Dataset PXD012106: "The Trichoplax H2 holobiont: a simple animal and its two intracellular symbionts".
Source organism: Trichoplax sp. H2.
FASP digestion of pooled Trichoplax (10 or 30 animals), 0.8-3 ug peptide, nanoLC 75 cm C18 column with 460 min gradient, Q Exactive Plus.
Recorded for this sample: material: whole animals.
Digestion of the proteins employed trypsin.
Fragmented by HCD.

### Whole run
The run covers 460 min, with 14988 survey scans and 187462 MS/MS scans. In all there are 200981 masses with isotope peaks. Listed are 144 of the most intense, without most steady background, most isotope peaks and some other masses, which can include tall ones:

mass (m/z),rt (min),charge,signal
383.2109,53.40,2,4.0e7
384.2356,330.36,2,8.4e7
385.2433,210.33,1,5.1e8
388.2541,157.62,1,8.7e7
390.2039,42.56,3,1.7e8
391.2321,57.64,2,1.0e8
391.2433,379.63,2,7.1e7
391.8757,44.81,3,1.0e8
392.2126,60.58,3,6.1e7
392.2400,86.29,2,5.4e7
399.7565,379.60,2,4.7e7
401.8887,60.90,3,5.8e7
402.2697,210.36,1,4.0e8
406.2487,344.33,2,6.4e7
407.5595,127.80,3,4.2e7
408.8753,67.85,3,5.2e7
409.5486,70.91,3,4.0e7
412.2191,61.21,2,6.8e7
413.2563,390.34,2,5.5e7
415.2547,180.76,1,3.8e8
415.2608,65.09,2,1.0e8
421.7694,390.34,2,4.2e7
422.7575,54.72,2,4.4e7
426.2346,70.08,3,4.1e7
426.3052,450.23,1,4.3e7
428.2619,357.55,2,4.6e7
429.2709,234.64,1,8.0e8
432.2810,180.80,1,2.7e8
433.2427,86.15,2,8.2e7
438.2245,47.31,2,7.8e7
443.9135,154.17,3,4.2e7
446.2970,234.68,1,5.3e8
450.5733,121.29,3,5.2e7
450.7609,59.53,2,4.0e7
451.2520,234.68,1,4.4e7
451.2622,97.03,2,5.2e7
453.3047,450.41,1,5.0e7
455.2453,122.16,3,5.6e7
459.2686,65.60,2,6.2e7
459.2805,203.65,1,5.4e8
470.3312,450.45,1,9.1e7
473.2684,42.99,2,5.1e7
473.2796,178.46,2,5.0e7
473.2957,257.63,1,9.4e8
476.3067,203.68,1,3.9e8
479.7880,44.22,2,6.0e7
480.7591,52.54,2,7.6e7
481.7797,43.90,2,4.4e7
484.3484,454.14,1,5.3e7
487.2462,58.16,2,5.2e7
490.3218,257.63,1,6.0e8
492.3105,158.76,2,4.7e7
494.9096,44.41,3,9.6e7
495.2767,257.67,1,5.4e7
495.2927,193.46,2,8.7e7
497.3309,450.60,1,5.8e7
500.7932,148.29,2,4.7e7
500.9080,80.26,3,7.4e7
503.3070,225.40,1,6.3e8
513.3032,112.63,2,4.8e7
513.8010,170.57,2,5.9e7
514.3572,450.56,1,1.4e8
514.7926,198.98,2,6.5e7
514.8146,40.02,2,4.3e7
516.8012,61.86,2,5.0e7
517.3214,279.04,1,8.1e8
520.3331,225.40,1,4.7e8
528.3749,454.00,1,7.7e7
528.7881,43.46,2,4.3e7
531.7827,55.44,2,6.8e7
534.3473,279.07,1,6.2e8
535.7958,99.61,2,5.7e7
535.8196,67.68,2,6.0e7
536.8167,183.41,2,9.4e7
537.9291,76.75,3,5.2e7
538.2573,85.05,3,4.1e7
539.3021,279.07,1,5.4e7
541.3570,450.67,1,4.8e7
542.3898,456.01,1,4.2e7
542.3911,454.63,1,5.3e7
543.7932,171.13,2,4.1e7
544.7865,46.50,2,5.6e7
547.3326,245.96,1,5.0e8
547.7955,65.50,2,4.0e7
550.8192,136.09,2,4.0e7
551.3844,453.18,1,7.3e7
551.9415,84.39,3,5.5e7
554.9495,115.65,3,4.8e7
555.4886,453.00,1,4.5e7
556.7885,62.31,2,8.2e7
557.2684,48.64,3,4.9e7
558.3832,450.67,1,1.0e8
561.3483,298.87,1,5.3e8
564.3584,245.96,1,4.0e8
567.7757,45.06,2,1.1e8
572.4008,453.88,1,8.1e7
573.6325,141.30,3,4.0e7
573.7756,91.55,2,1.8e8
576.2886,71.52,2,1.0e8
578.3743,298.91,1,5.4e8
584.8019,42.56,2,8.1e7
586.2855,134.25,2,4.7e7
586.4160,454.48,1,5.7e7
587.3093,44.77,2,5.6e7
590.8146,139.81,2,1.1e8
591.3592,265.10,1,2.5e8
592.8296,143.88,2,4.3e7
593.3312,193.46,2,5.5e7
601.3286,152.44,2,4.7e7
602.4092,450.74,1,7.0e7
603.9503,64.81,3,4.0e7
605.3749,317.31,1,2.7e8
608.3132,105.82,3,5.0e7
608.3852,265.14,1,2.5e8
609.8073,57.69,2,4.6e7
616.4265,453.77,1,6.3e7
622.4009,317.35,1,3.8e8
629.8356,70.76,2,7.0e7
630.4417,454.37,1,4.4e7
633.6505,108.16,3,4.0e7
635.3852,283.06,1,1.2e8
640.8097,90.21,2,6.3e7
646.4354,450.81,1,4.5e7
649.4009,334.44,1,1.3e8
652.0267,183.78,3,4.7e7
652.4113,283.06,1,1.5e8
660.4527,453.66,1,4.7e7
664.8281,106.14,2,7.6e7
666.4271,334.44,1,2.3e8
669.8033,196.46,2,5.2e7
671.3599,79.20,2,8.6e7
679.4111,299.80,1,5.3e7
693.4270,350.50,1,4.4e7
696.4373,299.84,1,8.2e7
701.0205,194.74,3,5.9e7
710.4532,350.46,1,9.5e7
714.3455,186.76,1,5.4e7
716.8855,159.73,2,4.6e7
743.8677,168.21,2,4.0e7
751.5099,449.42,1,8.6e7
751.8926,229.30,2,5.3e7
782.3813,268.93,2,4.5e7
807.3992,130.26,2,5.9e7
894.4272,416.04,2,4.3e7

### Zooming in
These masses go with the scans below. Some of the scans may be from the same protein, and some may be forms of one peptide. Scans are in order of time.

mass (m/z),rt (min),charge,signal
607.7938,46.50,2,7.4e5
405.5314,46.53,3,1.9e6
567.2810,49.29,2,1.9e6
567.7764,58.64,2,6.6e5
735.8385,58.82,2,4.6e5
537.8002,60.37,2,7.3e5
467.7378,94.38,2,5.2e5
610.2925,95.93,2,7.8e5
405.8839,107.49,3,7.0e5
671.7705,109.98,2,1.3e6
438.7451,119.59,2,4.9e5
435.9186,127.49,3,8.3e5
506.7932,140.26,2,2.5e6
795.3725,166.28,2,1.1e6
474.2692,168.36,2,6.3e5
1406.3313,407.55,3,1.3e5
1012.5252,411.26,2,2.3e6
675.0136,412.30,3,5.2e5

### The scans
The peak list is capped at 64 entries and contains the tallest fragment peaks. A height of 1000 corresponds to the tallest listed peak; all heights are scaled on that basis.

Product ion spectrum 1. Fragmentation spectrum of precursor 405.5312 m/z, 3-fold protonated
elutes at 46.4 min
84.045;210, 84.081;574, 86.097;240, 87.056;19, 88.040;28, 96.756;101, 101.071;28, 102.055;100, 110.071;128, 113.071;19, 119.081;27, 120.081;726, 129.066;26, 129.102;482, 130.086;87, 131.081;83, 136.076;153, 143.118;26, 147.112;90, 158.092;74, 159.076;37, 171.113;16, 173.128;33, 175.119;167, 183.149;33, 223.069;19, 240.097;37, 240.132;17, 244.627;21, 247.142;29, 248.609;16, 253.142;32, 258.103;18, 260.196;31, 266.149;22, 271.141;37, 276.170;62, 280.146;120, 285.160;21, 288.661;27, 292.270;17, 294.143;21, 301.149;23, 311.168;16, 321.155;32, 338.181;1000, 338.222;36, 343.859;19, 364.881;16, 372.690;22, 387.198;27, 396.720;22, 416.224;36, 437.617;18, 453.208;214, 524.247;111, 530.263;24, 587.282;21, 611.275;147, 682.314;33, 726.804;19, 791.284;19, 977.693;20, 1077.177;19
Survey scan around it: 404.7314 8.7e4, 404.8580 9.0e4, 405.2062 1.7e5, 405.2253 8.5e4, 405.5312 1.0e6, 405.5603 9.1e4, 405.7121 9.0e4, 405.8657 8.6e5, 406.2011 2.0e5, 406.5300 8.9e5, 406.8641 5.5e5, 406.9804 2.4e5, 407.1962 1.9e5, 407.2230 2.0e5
Ion assignments: 175.119 y1; 338.181 y2; 453.208 y3; 524.247 y4; 611.275 y5; 682.314 y6; 276.170 b2; 158.092 y1-NH3; 321.155 y2-NH3; 387.198 b3-H2O; 587.282 b5-NH3; 294.143 b5-NH3(2+); 372.690 b7-H2O(2+); 131.081 AS-CO internal; 159.076 AS internal; 84.045 Imm-E-H2O; 84.081 Imm-K-NH3; 88.040 Imm-D; 101.071 Imm-Q; 102.055 Imm-E; 120.081 Imm-F; 136.076 Imm-Y
Ranked matches: {"FKEQASADYR": 0.99}

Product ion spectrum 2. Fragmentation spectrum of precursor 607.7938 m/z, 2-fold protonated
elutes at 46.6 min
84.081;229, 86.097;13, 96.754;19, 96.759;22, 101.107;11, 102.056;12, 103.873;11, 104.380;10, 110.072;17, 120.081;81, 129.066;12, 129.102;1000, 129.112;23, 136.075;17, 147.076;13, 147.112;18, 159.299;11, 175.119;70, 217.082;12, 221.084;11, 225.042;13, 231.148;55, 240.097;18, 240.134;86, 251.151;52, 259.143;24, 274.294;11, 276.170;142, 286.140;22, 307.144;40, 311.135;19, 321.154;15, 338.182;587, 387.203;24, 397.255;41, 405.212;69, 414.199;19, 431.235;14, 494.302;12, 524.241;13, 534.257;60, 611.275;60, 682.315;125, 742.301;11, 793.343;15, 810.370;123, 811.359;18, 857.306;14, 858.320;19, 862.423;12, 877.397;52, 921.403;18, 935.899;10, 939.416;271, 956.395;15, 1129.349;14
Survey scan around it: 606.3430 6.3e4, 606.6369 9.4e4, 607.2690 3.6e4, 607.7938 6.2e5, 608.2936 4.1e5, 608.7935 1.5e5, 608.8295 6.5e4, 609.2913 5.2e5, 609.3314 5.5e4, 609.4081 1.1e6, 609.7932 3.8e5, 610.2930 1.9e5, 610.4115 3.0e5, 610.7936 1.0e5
Same neutral mass as scan 1, at another charge and at about the same time. Shared peaks include scan 1's b2, y1, y2, y4, y5 and y6.
Ion assignments: 175.119 y1; 338.182 y2; 524.241 y4; 611.275 y5; 682.315 y6; 810.370 y7; 939.416 y8; 534.257 y9(2+); 276.170 b2; 405.212 b3; 877.397 b8; 321.154 y2-NH3; 793.343 y7-NH3; 921.403 y8-H2O; 259.143 b2-NH3; 387.203 b3-H2O; 84.081 Imm-K-NH3; 101.107 Imm-K; 102.056 Imm-E; 120.081 Imm-F; 129.112 Imm-R; 136.075 Imm-Y
Ranked matches: {"FKEQASADYR": 0.99}

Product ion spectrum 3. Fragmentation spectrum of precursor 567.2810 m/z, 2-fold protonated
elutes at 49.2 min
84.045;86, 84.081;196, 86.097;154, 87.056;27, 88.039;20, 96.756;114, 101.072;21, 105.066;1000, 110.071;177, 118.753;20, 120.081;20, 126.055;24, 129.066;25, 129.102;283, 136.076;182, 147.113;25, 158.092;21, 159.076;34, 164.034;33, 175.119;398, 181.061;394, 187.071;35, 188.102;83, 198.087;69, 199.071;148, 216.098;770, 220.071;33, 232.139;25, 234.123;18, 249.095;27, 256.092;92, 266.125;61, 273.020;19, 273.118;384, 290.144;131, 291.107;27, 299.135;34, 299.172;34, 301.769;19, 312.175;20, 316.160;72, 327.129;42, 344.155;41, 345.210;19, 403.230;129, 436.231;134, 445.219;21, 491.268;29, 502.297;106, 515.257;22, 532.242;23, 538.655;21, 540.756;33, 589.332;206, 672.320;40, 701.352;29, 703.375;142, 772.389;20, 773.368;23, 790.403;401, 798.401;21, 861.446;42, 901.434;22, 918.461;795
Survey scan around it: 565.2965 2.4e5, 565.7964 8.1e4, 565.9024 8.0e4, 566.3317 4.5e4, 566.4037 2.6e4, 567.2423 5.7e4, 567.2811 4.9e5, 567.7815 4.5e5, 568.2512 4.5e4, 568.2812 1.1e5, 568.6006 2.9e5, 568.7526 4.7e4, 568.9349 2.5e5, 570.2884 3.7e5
Ion assignments: 175.119 y1; 290.144 y2; 403.230 y3; 502.297 y4; 589.332 y5; 703.375 y6; 790.403 y7; 861.446 y8; 918.461 y9; 216.098 b2; 273.118 b3; 344.155 b4; 158.092 y1-NH3; 772.389 y7-H2O; 901.434 y9-NH3; 198.087 b2-H2O; 199.071 b2-NH3; 256.092 b3-NH3; 327.129 b4-NH3; 188.102 a2; 316.160 a4; 129.066 GA internal; 159.076 AS internal; 84.045 Imm-Q-NH3; 86.097 Imm-L/I; 87.056 Imm-N; 88.039 Imm-D; 101.072 Imm-Q
Ranked matches: {"SQGASNSVIDR": 0.99}

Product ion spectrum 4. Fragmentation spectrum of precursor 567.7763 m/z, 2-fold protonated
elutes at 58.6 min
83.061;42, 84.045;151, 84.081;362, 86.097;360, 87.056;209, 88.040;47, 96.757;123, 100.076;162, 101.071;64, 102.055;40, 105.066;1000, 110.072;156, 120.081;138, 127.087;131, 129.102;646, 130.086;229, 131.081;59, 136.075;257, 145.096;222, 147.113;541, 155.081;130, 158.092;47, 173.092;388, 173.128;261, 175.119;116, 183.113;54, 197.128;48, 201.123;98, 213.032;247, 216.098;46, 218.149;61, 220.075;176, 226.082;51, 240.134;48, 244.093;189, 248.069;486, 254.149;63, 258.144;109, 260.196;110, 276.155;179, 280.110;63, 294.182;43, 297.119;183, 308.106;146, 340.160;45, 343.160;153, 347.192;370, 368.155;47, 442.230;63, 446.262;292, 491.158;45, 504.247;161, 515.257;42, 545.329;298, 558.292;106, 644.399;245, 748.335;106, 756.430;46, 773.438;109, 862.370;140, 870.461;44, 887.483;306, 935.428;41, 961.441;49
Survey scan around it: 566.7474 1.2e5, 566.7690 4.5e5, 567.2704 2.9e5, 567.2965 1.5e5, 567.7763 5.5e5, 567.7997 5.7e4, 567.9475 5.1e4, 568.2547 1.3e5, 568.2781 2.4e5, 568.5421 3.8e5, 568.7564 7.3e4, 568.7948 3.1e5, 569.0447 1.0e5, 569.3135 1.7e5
Ion assignments: 147.113 y1; 276.155 y2; 347.192 y3; 446.262 y4; 545.329 y5; 644.399 y6; 773.438 y7; 887.483 y8; 248.069 b2; 491.158 b4; 129.102 y1-H2O; 130.086 y1-NH3; 258.144 y2-H2O; 870.461 y8-NH3; 515.257 y9-H2O(2+); 220.075 a2; 343.160 NEV internal; 442.230 NEVV internal; 84.045 Imm-E-H2O; 84.081 Imm-K-NH3; 87.056 Imm-N; 102.055 Imm-E
Ranked matches: {"SC[+57.0215]NEVVVAEK": 0.99}

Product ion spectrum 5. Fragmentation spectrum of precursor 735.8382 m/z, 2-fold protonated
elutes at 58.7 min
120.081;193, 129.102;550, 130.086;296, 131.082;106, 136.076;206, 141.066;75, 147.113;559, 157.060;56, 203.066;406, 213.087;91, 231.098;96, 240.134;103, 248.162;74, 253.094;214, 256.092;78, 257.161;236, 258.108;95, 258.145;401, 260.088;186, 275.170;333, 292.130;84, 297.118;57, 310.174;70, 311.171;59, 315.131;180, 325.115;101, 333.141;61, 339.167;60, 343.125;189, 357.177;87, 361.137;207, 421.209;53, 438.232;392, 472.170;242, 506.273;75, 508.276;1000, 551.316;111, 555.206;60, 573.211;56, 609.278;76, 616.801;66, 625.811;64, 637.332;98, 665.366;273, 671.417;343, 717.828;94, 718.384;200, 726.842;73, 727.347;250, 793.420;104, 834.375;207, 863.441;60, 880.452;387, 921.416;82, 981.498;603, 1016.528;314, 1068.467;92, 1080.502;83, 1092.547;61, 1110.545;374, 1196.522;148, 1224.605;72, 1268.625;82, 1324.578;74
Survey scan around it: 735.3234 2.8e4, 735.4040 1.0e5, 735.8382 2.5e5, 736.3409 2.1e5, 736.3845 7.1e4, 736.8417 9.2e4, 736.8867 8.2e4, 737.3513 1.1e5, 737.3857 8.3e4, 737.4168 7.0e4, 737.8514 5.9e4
Ion assignments: no assignments
Ranked matches: no peptide assigned

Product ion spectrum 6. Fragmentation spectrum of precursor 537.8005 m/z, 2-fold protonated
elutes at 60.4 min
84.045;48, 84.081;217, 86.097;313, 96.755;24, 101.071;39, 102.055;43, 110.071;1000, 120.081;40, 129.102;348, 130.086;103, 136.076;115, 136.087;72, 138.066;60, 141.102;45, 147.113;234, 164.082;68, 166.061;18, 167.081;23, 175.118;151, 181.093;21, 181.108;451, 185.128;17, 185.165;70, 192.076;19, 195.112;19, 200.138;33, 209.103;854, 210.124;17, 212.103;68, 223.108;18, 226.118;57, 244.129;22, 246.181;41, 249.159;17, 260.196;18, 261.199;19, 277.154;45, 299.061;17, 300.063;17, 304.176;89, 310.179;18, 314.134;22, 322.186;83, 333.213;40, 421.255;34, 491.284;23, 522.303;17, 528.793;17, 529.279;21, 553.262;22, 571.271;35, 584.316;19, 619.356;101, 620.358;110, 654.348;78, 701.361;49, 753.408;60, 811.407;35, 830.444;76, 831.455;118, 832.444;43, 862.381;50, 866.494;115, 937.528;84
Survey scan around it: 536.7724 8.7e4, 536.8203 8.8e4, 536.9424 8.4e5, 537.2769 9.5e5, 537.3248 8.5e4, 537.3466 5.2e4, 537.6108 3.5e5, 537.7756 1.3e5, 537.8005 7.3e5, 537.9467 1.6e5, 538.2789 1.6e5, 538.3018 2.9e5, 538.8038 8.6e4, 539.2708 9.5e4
Ion assignments: 147.113 y1; 246.181 y2; 333.213 y3; 491.284 y5; 654.348 y6; 753.408 y7; 866.494 y8; 937.528 y9; 209.103 b2; 322.186 b3; 421.255 b4; 584.316 b5; 129.102 y1-H2O; 130.086 y1-NH3; 304.176 b3-H2O; 811.407 b8-H2O; 181.108 a2; 528.793 precursor-H2O(2+); 529.279 precursor-NH3(2+); 185.128 AL internal; 84.081 Imm-K-NH3; 86.097 Imm-L/I; 110.071 Imm-H; 136.076 Imm-Y
Ranked matches: {"HALVYGTSVK": 0.99}

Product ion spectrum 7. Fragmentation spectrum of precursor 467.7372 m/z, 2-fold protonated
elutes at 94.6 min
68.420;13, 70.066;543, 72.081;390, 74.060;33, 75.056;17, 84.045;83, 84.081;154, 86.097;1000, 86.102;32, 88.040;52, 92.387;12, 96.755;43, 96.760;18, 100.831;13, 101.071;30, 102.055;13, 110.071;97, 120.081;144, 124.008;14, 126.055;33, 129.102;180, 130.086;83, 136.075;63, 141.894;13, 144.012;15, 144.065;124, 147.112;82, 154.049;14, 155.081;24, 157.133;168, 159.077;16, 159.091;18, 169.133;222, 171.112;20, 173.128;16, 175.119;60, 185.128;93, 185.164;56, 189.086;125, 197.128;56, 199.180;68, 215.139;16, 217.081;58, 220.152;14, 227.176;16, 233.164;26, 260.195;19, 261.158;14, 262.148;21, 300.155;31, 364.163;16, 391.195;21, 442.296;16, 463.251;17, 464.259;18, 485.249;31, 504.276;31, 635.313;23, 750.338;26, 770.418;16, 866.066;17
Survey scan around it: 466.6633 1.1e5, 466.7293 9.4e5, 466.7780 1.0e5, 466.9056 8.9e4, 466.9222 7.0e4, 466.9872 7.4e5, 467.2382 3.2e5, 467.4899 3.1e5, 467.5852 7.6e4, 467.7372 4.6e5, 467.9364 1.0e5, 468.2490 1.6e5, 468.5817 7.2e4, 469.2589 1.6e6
Ion assignments: 175.119 y1; 262.148 y2; 391.195 y3; 504.276 y4; 635.313 y5; 750.338 y6; 185.128 b2; 300.155 b3; 157.133 a2; 84.045 Imm-E-H2O; 86.097 Imm-L/I; 88.040 Imm-D; 102.055 Imm-E
Ranked matches: {"LADMIESR": 0.99}

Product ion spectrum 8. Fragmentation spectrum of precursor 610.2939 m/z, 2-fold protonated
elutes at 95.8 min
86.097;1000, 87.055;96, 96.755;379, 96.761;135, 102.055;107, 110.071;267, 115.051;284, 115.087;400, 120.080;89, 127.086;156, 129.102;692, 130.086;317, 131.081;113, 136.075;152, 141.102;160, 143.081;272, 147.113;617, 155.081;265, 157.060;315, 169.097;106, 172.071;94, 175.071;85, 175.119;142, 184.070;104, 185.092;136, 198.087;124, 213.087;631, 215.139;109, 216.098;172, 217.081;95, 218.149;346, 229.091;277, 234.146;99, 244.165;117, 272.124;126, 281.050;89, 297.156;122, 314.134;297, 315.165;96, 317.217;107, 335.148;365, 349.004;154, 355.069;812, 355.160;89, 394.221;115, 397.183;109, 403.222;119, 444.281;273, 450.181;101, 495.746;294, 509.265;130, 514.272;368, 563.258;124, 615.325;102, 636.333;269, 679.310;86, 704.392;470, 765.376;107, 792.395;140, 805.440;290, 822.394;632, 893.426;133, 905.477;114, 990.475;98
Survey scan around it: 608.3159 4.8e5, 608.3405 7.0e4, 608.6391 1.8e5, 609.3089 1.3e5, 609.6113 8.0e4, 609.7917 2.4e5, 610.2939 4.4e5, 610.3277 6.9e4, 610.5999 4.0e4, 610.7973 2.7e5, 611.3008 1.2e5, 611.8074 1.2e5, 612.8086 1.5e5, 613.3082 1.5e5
Ion assignments: 147.113 y1; 218.149 y2; 317.217 y3; 636.333 y6; 765.376 y7; 822.394 y8; 893.426 y9; 990.475 y10; 495.746 y10(2+); 115.051 b2; 172.071 b3; 229.091 b4; 397.183 b6; 129.102 y1-H2O; 130.086 y1-NH3; 87.055 a2; 355.160 PAGE internal; 102.055 Imm-E; 120.080 Imm-F
Ranked matches: {"GGGGPAGEGFDVAK via the M+1 peak": 0.99}

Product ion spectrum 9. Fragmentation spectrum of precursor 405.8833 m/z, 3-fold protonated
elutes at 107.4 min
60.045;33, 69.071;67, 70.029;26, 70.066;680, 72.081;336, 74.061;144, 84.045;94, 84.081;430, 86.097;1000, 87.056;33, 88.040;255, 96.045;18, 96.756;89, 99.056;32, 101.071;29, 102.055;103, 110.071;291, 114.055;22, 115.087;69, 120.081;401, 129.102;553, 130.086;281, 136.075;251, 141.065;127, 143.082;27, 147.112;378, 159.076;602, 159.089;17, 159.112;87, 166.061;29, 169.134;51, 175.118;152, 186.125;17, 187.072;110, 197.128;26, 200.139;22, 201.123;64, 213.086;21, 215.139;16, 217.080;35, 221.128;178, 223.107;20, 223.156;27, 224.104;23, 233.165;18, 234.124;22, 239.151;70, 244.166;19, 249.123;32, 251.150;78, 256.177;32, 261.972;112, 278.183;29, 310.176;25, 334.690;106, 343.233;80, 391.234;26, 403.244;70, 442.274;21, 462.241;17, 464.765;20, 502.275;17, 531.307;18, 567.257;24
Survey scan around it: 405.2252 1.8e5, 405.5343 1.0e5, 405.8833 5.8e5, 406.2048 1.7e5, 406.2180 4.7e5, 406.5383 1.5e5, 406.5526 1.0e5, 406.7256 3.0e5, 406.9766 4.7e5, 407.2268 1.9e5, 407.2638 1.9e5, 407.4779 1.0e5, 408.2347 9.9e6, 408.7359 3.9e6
Ion assignments: 147.112 y1; 74.061 y1(2+); 343.233 y3; 531.307 y5; 334.690 y6(2+); 391.234 y7(2+); 464.765 y8(2+); 187.072 b2; 129.102 y1-H2O; 130.086 y1-NH3; 88.040 a1; 159.076 a2; 169.134 PV-CO internal; 197.128 PV internal; 221.128 TF-CO internal; 223.156 LH-CO internal; 249.123 TF internal; 251.150 LH internal; 60.045 Imm-S; 70.066 Imm-P; 72.081 Imm-V; 84.081 Imm-K-NH3; 86.097 Imm-L/I; 110.071 Imm-H; 120.081 Imm-F
Ranked matches: {"DATFLHSTPVK": 0.98}

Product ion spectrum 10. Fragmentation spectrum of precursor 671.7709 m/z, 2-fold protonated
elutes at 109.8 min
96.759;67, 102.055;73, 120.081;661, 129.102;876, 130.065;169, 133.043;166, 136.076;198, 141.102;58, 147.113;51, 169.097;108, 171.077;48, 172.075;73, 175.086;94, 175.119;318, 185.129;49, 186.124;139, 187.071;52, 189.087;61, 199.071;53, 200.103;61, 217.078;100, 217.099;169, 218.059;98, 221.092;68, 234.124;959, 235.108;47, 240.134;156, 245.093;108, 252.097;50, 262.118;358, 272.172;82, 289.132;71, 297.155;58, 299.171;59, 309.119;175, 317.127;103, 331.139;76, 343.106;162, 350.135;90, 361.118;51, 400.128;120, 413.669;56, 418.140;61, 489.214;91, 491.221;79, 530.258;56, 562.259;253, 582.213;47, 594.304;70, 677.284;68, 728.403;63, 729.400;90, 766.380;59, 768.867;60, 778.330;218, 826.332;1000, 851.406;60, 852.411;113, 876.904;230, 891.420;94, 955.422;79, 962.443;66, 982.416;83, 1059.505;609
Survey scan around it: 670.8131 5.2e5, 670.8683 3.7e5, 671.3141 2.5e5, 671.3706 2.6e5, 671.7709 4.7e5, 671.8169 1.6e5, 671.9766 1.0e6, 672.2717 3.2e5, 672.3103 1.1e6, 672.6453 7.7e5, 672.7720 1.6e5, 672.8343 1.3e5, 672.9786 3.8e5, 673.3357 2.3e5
Ion assignments: 175.119 y1; 582.213 y4; 826.332 y6; 413.669 y6(2+); 982.416 y8; 361.118 b3; 418.140 b4; 343.106 b3-H2O; 400.128 b4-H2O; 102.055 a1; 317.127 C[+57.0215]GV internal; 120.081 Imm-F; 133.043 Imm-C(cam)
Ranked matches: {"EAC[+57.0215]GVPFSC[+57.0215]C[+57.0215]R": 0.99}
Likely interfering peptide: NFSEYGEKPAITDANSDR (3+), giving 262.118 b2; 491.221 y4; 562.259 y5; 677.284 y6; 778.330 y7; 891.420 y8; 1059.505 y10

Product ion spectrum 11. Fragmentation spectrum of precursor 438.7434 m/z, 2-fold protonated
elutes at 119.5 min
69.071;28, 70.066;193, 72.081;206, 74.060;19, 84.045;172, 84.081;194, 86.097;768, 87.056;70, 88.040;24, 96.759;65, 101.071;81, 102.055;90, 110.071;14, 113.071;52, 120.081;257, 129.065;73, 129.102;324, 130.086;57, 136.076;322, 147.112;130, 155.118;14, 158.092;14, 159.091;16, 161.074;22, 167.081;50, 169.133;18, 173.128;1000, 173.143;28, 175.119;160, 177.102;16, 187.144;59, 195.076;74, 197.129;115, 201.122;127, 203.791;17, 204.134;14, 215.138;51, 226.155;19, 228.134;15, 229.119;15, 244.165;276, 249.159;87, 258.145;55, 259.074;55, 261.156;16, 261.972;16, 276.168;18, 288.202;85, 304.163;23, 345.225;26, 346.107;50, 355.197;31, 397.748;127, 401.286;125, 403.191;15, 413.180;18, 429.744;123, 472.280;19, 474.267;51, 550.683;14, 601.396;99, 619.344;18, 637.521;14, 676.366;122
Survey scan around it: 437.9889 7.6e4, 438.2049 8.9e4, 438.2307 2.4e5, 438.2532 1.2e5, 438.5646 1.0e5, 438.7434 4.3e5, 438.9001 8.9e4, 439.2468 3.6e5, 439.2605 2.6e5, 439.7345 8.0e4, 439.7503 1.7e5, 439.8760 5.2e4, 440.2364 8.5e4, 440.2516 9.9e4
Ion assignments: 147.112 y1; 244.165 y2; 472.280 y4; 619.344 y5; 676.366 y6; 201.122 b2; 258.145 b3; 129.102 y1-H2O; 130.086 y1-NH3; 226.155 y2-H2O; 355.197 y3-H2O; 173.128 a2; 229.119 VE internal; 304.163 GFV internal; 70.066 Imm-P; 72.081 Imm-V; 84.045 Imm-E-H2O; 84.081 Imm-K-NH3; 86.097 Imm-L/I; 102.055 Imm-E; 120.081 Imm-F
Ranked matches: {"SLGFVEPK": 0.98}

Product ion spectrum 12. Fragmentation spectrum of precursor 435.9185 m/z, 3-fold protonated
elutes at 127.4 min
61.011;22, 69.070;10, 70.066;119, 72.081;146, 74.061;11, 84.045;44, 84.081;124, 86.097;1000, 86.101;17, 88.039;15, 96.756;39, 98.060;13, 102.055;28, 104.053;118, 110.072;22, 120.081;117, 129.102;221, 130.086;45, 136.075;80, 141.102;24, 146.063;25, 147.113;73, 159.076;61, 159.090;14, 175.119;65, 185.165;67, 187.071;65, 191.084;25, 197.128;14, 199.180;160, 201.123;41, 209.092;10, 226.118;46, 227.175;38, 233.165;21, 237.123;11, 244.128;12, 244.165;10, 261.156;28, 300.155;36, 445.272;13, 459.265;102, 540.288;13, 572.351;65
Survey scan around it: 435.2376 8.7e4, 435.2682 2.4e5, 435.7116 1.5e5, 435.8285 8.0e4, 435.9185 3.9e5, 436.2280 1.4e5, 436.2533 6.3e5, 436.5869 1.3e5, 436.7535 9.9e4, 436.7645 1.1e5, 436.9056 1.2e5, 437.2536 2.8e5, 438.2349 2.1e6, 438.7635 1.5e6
Ion assignments: 147.113 y1; 74.061 y1(2+); 261.156 y2; 445.272 y4; 540.288 y9(2+); 227.175 b2; 129.102 y1-H2O; 130.086 y1-NH3; 244.128 y2-NH3; 199.180 a2; 72.081 Imm-V; 84.045 Imm-E-H2O; 84.081 Imm-K-NH3; 86.097 Imm-L/I; 88.039 Imm-D; 102.055 Imm-E; 136.075 Imm-Y
Ranked matches: {"LLVDKYEALNK": 0.90}

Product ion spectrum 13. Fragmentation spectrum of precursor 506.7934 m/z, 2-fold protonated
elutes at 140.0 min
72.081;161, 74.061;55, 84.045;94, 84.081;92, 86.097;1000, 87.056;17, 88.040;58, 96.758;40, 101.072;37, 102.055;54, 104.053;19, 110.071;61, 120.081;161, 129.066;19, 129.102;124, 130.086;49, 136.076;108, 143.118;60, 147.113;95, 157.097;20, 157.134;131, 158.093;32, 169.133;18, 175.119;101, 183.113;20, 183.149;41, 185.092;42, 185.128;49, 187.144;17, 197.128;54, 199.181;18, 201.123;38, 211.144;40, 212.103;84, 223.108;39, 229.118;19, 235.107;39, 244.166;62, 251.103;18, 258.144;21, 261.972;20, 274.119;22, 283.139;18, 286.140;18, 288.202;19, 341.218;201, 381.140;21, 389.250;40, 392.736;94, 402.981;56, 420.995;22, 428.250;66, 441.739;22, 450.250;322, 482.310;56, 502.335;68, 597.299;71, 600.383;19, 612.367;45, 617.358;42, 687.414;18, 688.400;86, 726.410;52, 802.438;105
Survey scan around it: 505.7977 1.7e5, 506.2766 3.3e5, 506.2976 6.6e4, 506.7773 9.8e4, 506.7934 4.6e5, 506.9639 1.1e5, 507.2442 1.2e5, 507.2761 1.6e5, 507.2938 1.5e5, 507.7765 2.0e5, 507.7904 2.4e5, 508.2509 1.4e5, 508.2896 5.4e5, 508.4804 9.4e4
Ion assignments: 175.119 y1; 288.202 y2; 389.250 y3; 502.335 y4; 617.358 y5; 688.400 y6; 802.438 y7; 450.250 y8(2+); 211.144 b2; 158.093 y1-NH3; 441.739 y8-NH3(2+); 183.149 a2; 201.123 DI-CO internal; 212.103 PN internal; 229.118 DI internal; 283.139 PNA internal; 74.061 Imm-T; 86.097 Imm-L/I; 87.056 Imm-N; 88.040 Imm-D
Ranked matches: {"IPNADITLR": 0.99}

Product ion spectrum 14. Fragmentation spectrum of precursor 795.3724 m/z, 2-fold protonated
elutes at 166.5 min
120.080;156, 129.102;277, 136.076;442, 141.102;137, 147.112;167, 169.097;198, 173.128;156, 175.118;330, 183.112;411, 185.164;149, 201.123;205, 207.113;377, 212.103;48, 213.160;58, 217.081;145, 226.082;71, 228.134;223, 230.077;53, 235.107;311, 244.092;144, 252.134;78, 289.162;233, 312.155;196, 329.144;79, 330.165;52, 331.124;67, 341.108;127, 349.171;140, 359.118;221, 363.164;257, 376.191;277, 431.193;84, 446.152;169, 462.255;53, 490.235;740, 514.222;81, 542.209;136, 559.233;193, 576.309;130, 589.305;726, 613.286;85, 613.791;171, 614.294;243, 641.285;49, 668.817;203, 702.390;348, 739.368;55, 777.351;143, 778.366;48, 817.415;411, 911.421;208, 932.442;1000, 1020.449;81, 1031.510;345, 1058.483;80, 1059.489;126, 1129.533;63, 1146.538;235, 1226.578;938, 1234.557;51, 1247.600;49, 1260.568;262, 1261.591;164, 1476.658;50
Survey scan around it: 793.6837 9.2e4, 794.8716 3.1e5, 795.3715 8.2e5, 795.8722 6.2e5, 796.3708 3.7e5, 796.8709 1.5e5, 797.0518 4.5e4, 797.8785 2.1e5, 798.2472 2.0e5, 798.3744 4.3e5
Ion assignments: 175.118 y1; 289.162 y2; 376.191 y3; 490.235 y4; 589.305 y5; 702.390 y6; 817.415 y7; 932.442 y8; 1031.510 y9; 1146.538 y10; 1260.568 y11; 1476.658 y13; 201.123 b2; 330.165 b3; 559.233 b5; 183.112 b2-H2O; 312.155 b3-H2O; 542.209 b5-NH3; 173.128 a2; 185.164 IV-CO internal; 213.160 IV internal; 217.081 SE internal; 226.082 EN-H2O internal; 230.077 ND internal; 244.092 EN internal; 329.144 NDV internal; 331.124 SEN internal; 341.108 END-H2O internal; 359.118 END internal; 446.152 SEND internal
Ranked matches: {"LSENDVDDIVNSNR": 0.99}

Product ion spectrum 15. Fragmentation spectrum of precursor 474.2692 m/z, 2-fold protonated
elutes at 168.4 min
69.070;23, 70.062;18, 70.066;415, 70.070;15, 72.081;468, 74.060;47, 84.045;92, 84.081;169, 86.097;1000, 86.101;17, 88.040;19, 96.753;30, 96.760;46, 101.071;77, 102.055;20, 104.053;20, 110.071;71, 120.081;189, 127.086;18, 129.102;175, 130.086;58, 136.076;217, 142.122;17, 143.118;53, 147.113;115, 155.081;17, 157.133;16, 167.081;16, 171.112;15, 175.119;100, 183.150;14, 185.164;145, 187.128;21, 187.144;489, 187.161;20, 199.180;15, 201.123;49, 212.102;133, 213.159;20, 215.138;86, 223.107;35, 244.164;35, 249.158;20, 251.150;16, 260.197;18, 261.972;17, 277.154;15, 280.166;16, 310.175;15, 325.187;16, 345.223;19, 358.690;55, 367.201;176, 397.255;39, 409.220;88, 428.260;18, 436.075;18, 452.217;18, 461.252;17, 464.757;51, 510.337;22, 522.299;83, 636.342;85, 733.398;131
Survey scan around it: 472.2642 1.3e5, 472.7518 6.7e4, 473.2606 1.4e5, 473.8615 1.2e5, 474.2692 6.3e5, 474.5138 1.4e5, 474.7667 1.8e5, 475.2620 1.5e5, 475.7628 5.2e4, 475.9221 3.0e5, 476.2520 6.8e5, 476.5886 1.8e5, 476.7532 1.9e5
Ion assignments: 175.119 y1; 409.220 y3; 522.299 y4; 636.342 y5; 733.398 y6; 367.201 y6(2+); 215.138 b2; 358.690 y6-NH3(2+); 74.060 a1; 187.144 a2; 201.123 IS internal; 212.102 PN internal; 325.187 LPN internal; 70.066 Imm-P; 86.097 Imm-L/I; 120.081 Imm-F
Ranked matches: {"TLPNISFR": 0.99}

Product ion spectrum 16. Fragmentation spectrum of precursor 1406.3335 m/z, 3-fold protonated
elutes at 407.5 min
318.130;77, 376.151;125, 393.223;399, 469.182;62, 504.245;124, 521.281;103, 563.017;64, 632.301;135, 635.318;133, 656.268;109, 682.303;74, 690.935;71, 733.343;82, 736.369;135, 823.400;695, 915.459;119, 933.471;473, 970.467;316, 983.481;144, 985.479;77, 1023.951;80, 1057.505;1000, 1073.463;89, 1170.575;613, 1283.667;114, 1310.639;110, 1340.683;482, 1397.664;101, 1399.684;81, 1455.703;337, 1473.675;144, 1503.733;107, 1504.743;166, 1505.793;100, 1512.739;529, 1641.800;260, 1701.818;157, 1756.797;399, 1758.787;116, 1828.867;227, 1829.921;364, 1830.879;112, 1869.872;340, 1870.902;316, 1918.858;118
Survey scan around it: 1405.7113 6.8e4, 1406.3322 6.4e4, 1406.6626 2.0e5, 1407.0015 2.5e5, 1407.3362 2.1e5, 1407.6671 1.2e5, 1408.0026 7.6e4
Ion assignments: no assignments
Ranked matches: unknown

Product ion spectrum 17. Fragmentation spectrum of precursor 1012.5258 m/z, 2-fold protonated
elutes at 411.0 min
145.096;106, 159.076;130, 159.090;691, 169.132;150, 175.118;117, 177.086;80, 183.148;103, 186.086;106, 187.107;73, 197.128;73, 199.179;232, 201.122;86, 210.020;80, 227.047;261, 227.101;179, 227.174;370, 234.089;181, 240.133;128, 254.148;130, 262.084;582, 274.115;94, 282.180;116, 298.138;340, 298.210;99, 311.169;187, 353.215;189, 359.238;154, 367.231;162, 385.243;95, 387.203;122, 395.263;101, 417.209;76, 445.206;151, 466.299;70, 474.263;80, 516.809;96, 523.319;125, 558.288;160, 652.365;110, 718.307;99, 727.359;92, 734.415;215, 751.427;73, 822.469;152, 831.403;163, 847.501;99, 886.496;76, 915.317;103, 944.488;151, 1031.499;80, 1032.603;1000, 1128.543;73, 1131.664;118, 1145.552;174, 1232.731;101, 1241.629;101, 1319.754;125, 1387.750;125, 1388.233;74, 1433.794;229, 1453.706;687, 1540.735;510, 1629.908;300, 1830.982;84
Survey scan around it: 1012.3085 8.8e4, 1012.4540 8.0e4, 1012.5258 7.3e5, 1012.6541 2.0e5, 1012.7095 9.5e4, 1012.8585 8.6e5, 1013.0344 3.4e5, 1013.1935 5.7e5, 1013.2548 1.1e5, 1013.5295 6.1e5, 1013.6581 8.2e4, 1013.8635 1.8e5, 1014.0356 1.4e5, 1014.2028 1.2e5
Ion assignments: 175.118 y1; 359.238 y3; 474.263 y4; 734.415 y6; 847.501 y7; 1241.629 y10; 1453.706 y12; 727.359 y12(2+); 1540.735 y13; 227.174 b2; 298.210 b3; 385.243 b4; 367.231 b4-H2O; 466.299 b5-H2O; 199.179 a2
Ranked matches: {"ILASVSPDC[+57.0215]YAIFIDALR": 0.99}

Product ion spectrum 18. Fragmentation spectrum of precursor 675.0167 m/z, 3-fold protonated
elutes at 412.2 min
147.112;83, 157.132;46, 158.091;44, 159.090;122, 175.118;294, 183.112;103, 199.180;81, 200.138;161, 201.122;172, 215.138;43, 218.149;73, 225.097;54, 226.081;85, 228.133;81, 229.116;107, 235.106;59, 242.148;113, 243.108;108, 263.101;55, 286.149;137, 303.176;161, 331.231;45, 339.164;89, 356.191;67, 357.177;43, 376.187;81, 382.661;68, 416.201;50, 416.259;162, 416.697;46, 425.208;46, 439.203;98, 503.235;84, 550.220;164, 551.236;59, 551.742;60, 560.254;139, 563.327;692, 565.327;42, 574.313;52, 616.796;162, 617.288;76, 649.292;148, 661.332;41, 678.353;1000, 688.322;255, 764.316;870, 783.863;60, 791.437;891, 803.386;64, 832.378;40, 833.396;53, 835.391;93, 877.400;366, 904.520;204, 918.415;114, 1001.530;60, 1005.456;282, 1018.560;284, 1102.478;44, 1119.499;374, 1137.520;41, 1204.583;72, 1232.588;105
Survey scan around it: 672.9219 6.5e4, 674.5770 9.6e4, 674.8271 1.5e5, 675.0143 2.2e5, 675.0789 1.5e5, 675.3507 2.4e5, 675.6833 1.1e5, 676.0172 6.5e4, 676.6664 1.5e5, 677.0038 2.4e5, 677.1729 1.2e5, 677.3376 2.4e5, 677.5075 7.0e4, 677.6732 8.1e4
Ion assignments: 175.118 y1; 303.176 y2; 416.259 y3; 563.327 y4; 678.353 y5; 791.437 y6; 904.520 y7; 1018.560 y8; 550.220 b4; 649.292 b5; 764.316 b6; 382.661 b6(2+); 877.400 b7; 439.203 b7(2+); 1005.456 b8; 503.235 b8(2+); 1119.499 b9; 560.254 b9(2+); 1232.588 b10; 616.796 b10(2+); 158.091 y1-NH3; 286.149 y2-NH3; 661.332 y5-NH3; 1001.530 y8-NH3; 1102.478 b9-NH3; 551.742 b9-NH3(2+); 1204.583 a10; 200.138 NL-CO internal; 201.122 DL-CO internal; 228.133 NL internal; 229.116 DL internal; 235.106 DF-CO internal; 242.148 LQ internal; 243.108 QN internal; 263.101 DF internal; 356.191 LQN internal; 357.177 DLQ internal; 376.187 IDF internal
Ranked matches: {"YRDDVDLQNLIDFIQR": 0.90}

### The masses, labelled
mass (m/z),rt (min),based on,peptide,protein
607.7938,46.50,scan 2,FKEQASADYR,Death domain-containing protein (B3S917)
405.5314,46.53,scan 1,FKEQASADYR,Death domain-containing protein (B3S917)
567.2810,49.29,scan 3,SQGASNSVIDR,Tetraspanin (B3S624)
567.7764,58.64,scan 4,SC[+57.0215]NEVVVAEK,Death domain-containing protein (B3S917)
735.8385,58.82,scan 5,unassigned,-
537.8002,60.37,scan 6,HALVYGTSVK,OBG-type G domain-containing protein (B3S4A9)
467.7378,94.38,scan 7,LADMIESR,Death domain-containing protein (B3S917)
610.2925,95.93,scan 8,GGGGPAGEGFDVAK via the M+1 peak,OBG-type G domain-containing protein (B3S4A9)
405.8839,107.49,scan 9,DATFLHSTPVK,Fe2OG dioxygenase domain-containing protein (B3RPN3)
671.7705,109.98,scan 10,EAC[+57.0215]GVPFSC[+57.0215]C[+57.0215]R,Tetraspanin (B3S624)
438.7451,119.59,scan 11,SLGFVEPK,Fe2OG dioxygenase domain-containing protein (B3RPN3)
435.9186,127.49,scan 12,LLVDKYEALNK,Fe2OG dioxygenase domain-containing protein (B3RPN3)
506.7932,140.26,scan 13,IPNADITLR,OBG-type G domain-containing protein (B3S4A9)
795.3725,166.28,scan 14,LSENDVDDIVNSNR,Death domain-containing protein (B3S917)
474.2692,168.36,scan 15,TLPNISFR,OBG-type G domain-containing protein (B3S4A9)
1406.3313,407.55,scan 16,unassigned,-
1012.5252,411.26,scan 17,ILASVSPDC[+57.0215]YAIFIDALR,Death domain-containing protein (B3S917)
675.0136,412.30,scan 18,YRDDVDLQNLIDFIQR,Tetraspanin (B3S624)

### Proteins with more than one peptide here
- Scans 1, 2, 4, 7, 14 and 17: 5 peptides of Death domain-containing protein (TRIADDRAFT_60665, B3S917, Trichoplax adhaerens). These scans cover residues 60-77, 86-103, 171-184 and 216-225 of its 279 residues.
- Scans 3, 10 and 18: 3 peptides of Tetraspanin (TRIADDRAFT_64199, B3S624, Trichoplax adhaerens). These scans cover residues 106-121, 150-160 and 174-184 of its 234 residues.
- Scans 6, 8, 13 and 15: 4 peptides of OBG-type G domain-containing protein (TRIADDRAFT_38057, B3S4A9, Trichoplax adhaerens). These scans cover residues 46-59, 173-180, 212-220 and 333-342 of its 365 residues.
- Scans 9, 11 and 12: 3 peptides of Fe2OG dioxygenase domain-containing protein (TRIADDRAFT_21825, B3RPN3, Trichoplax adhaerens). These scans cover residues 78-88, 115-122 and 144-154 of its 269 residues.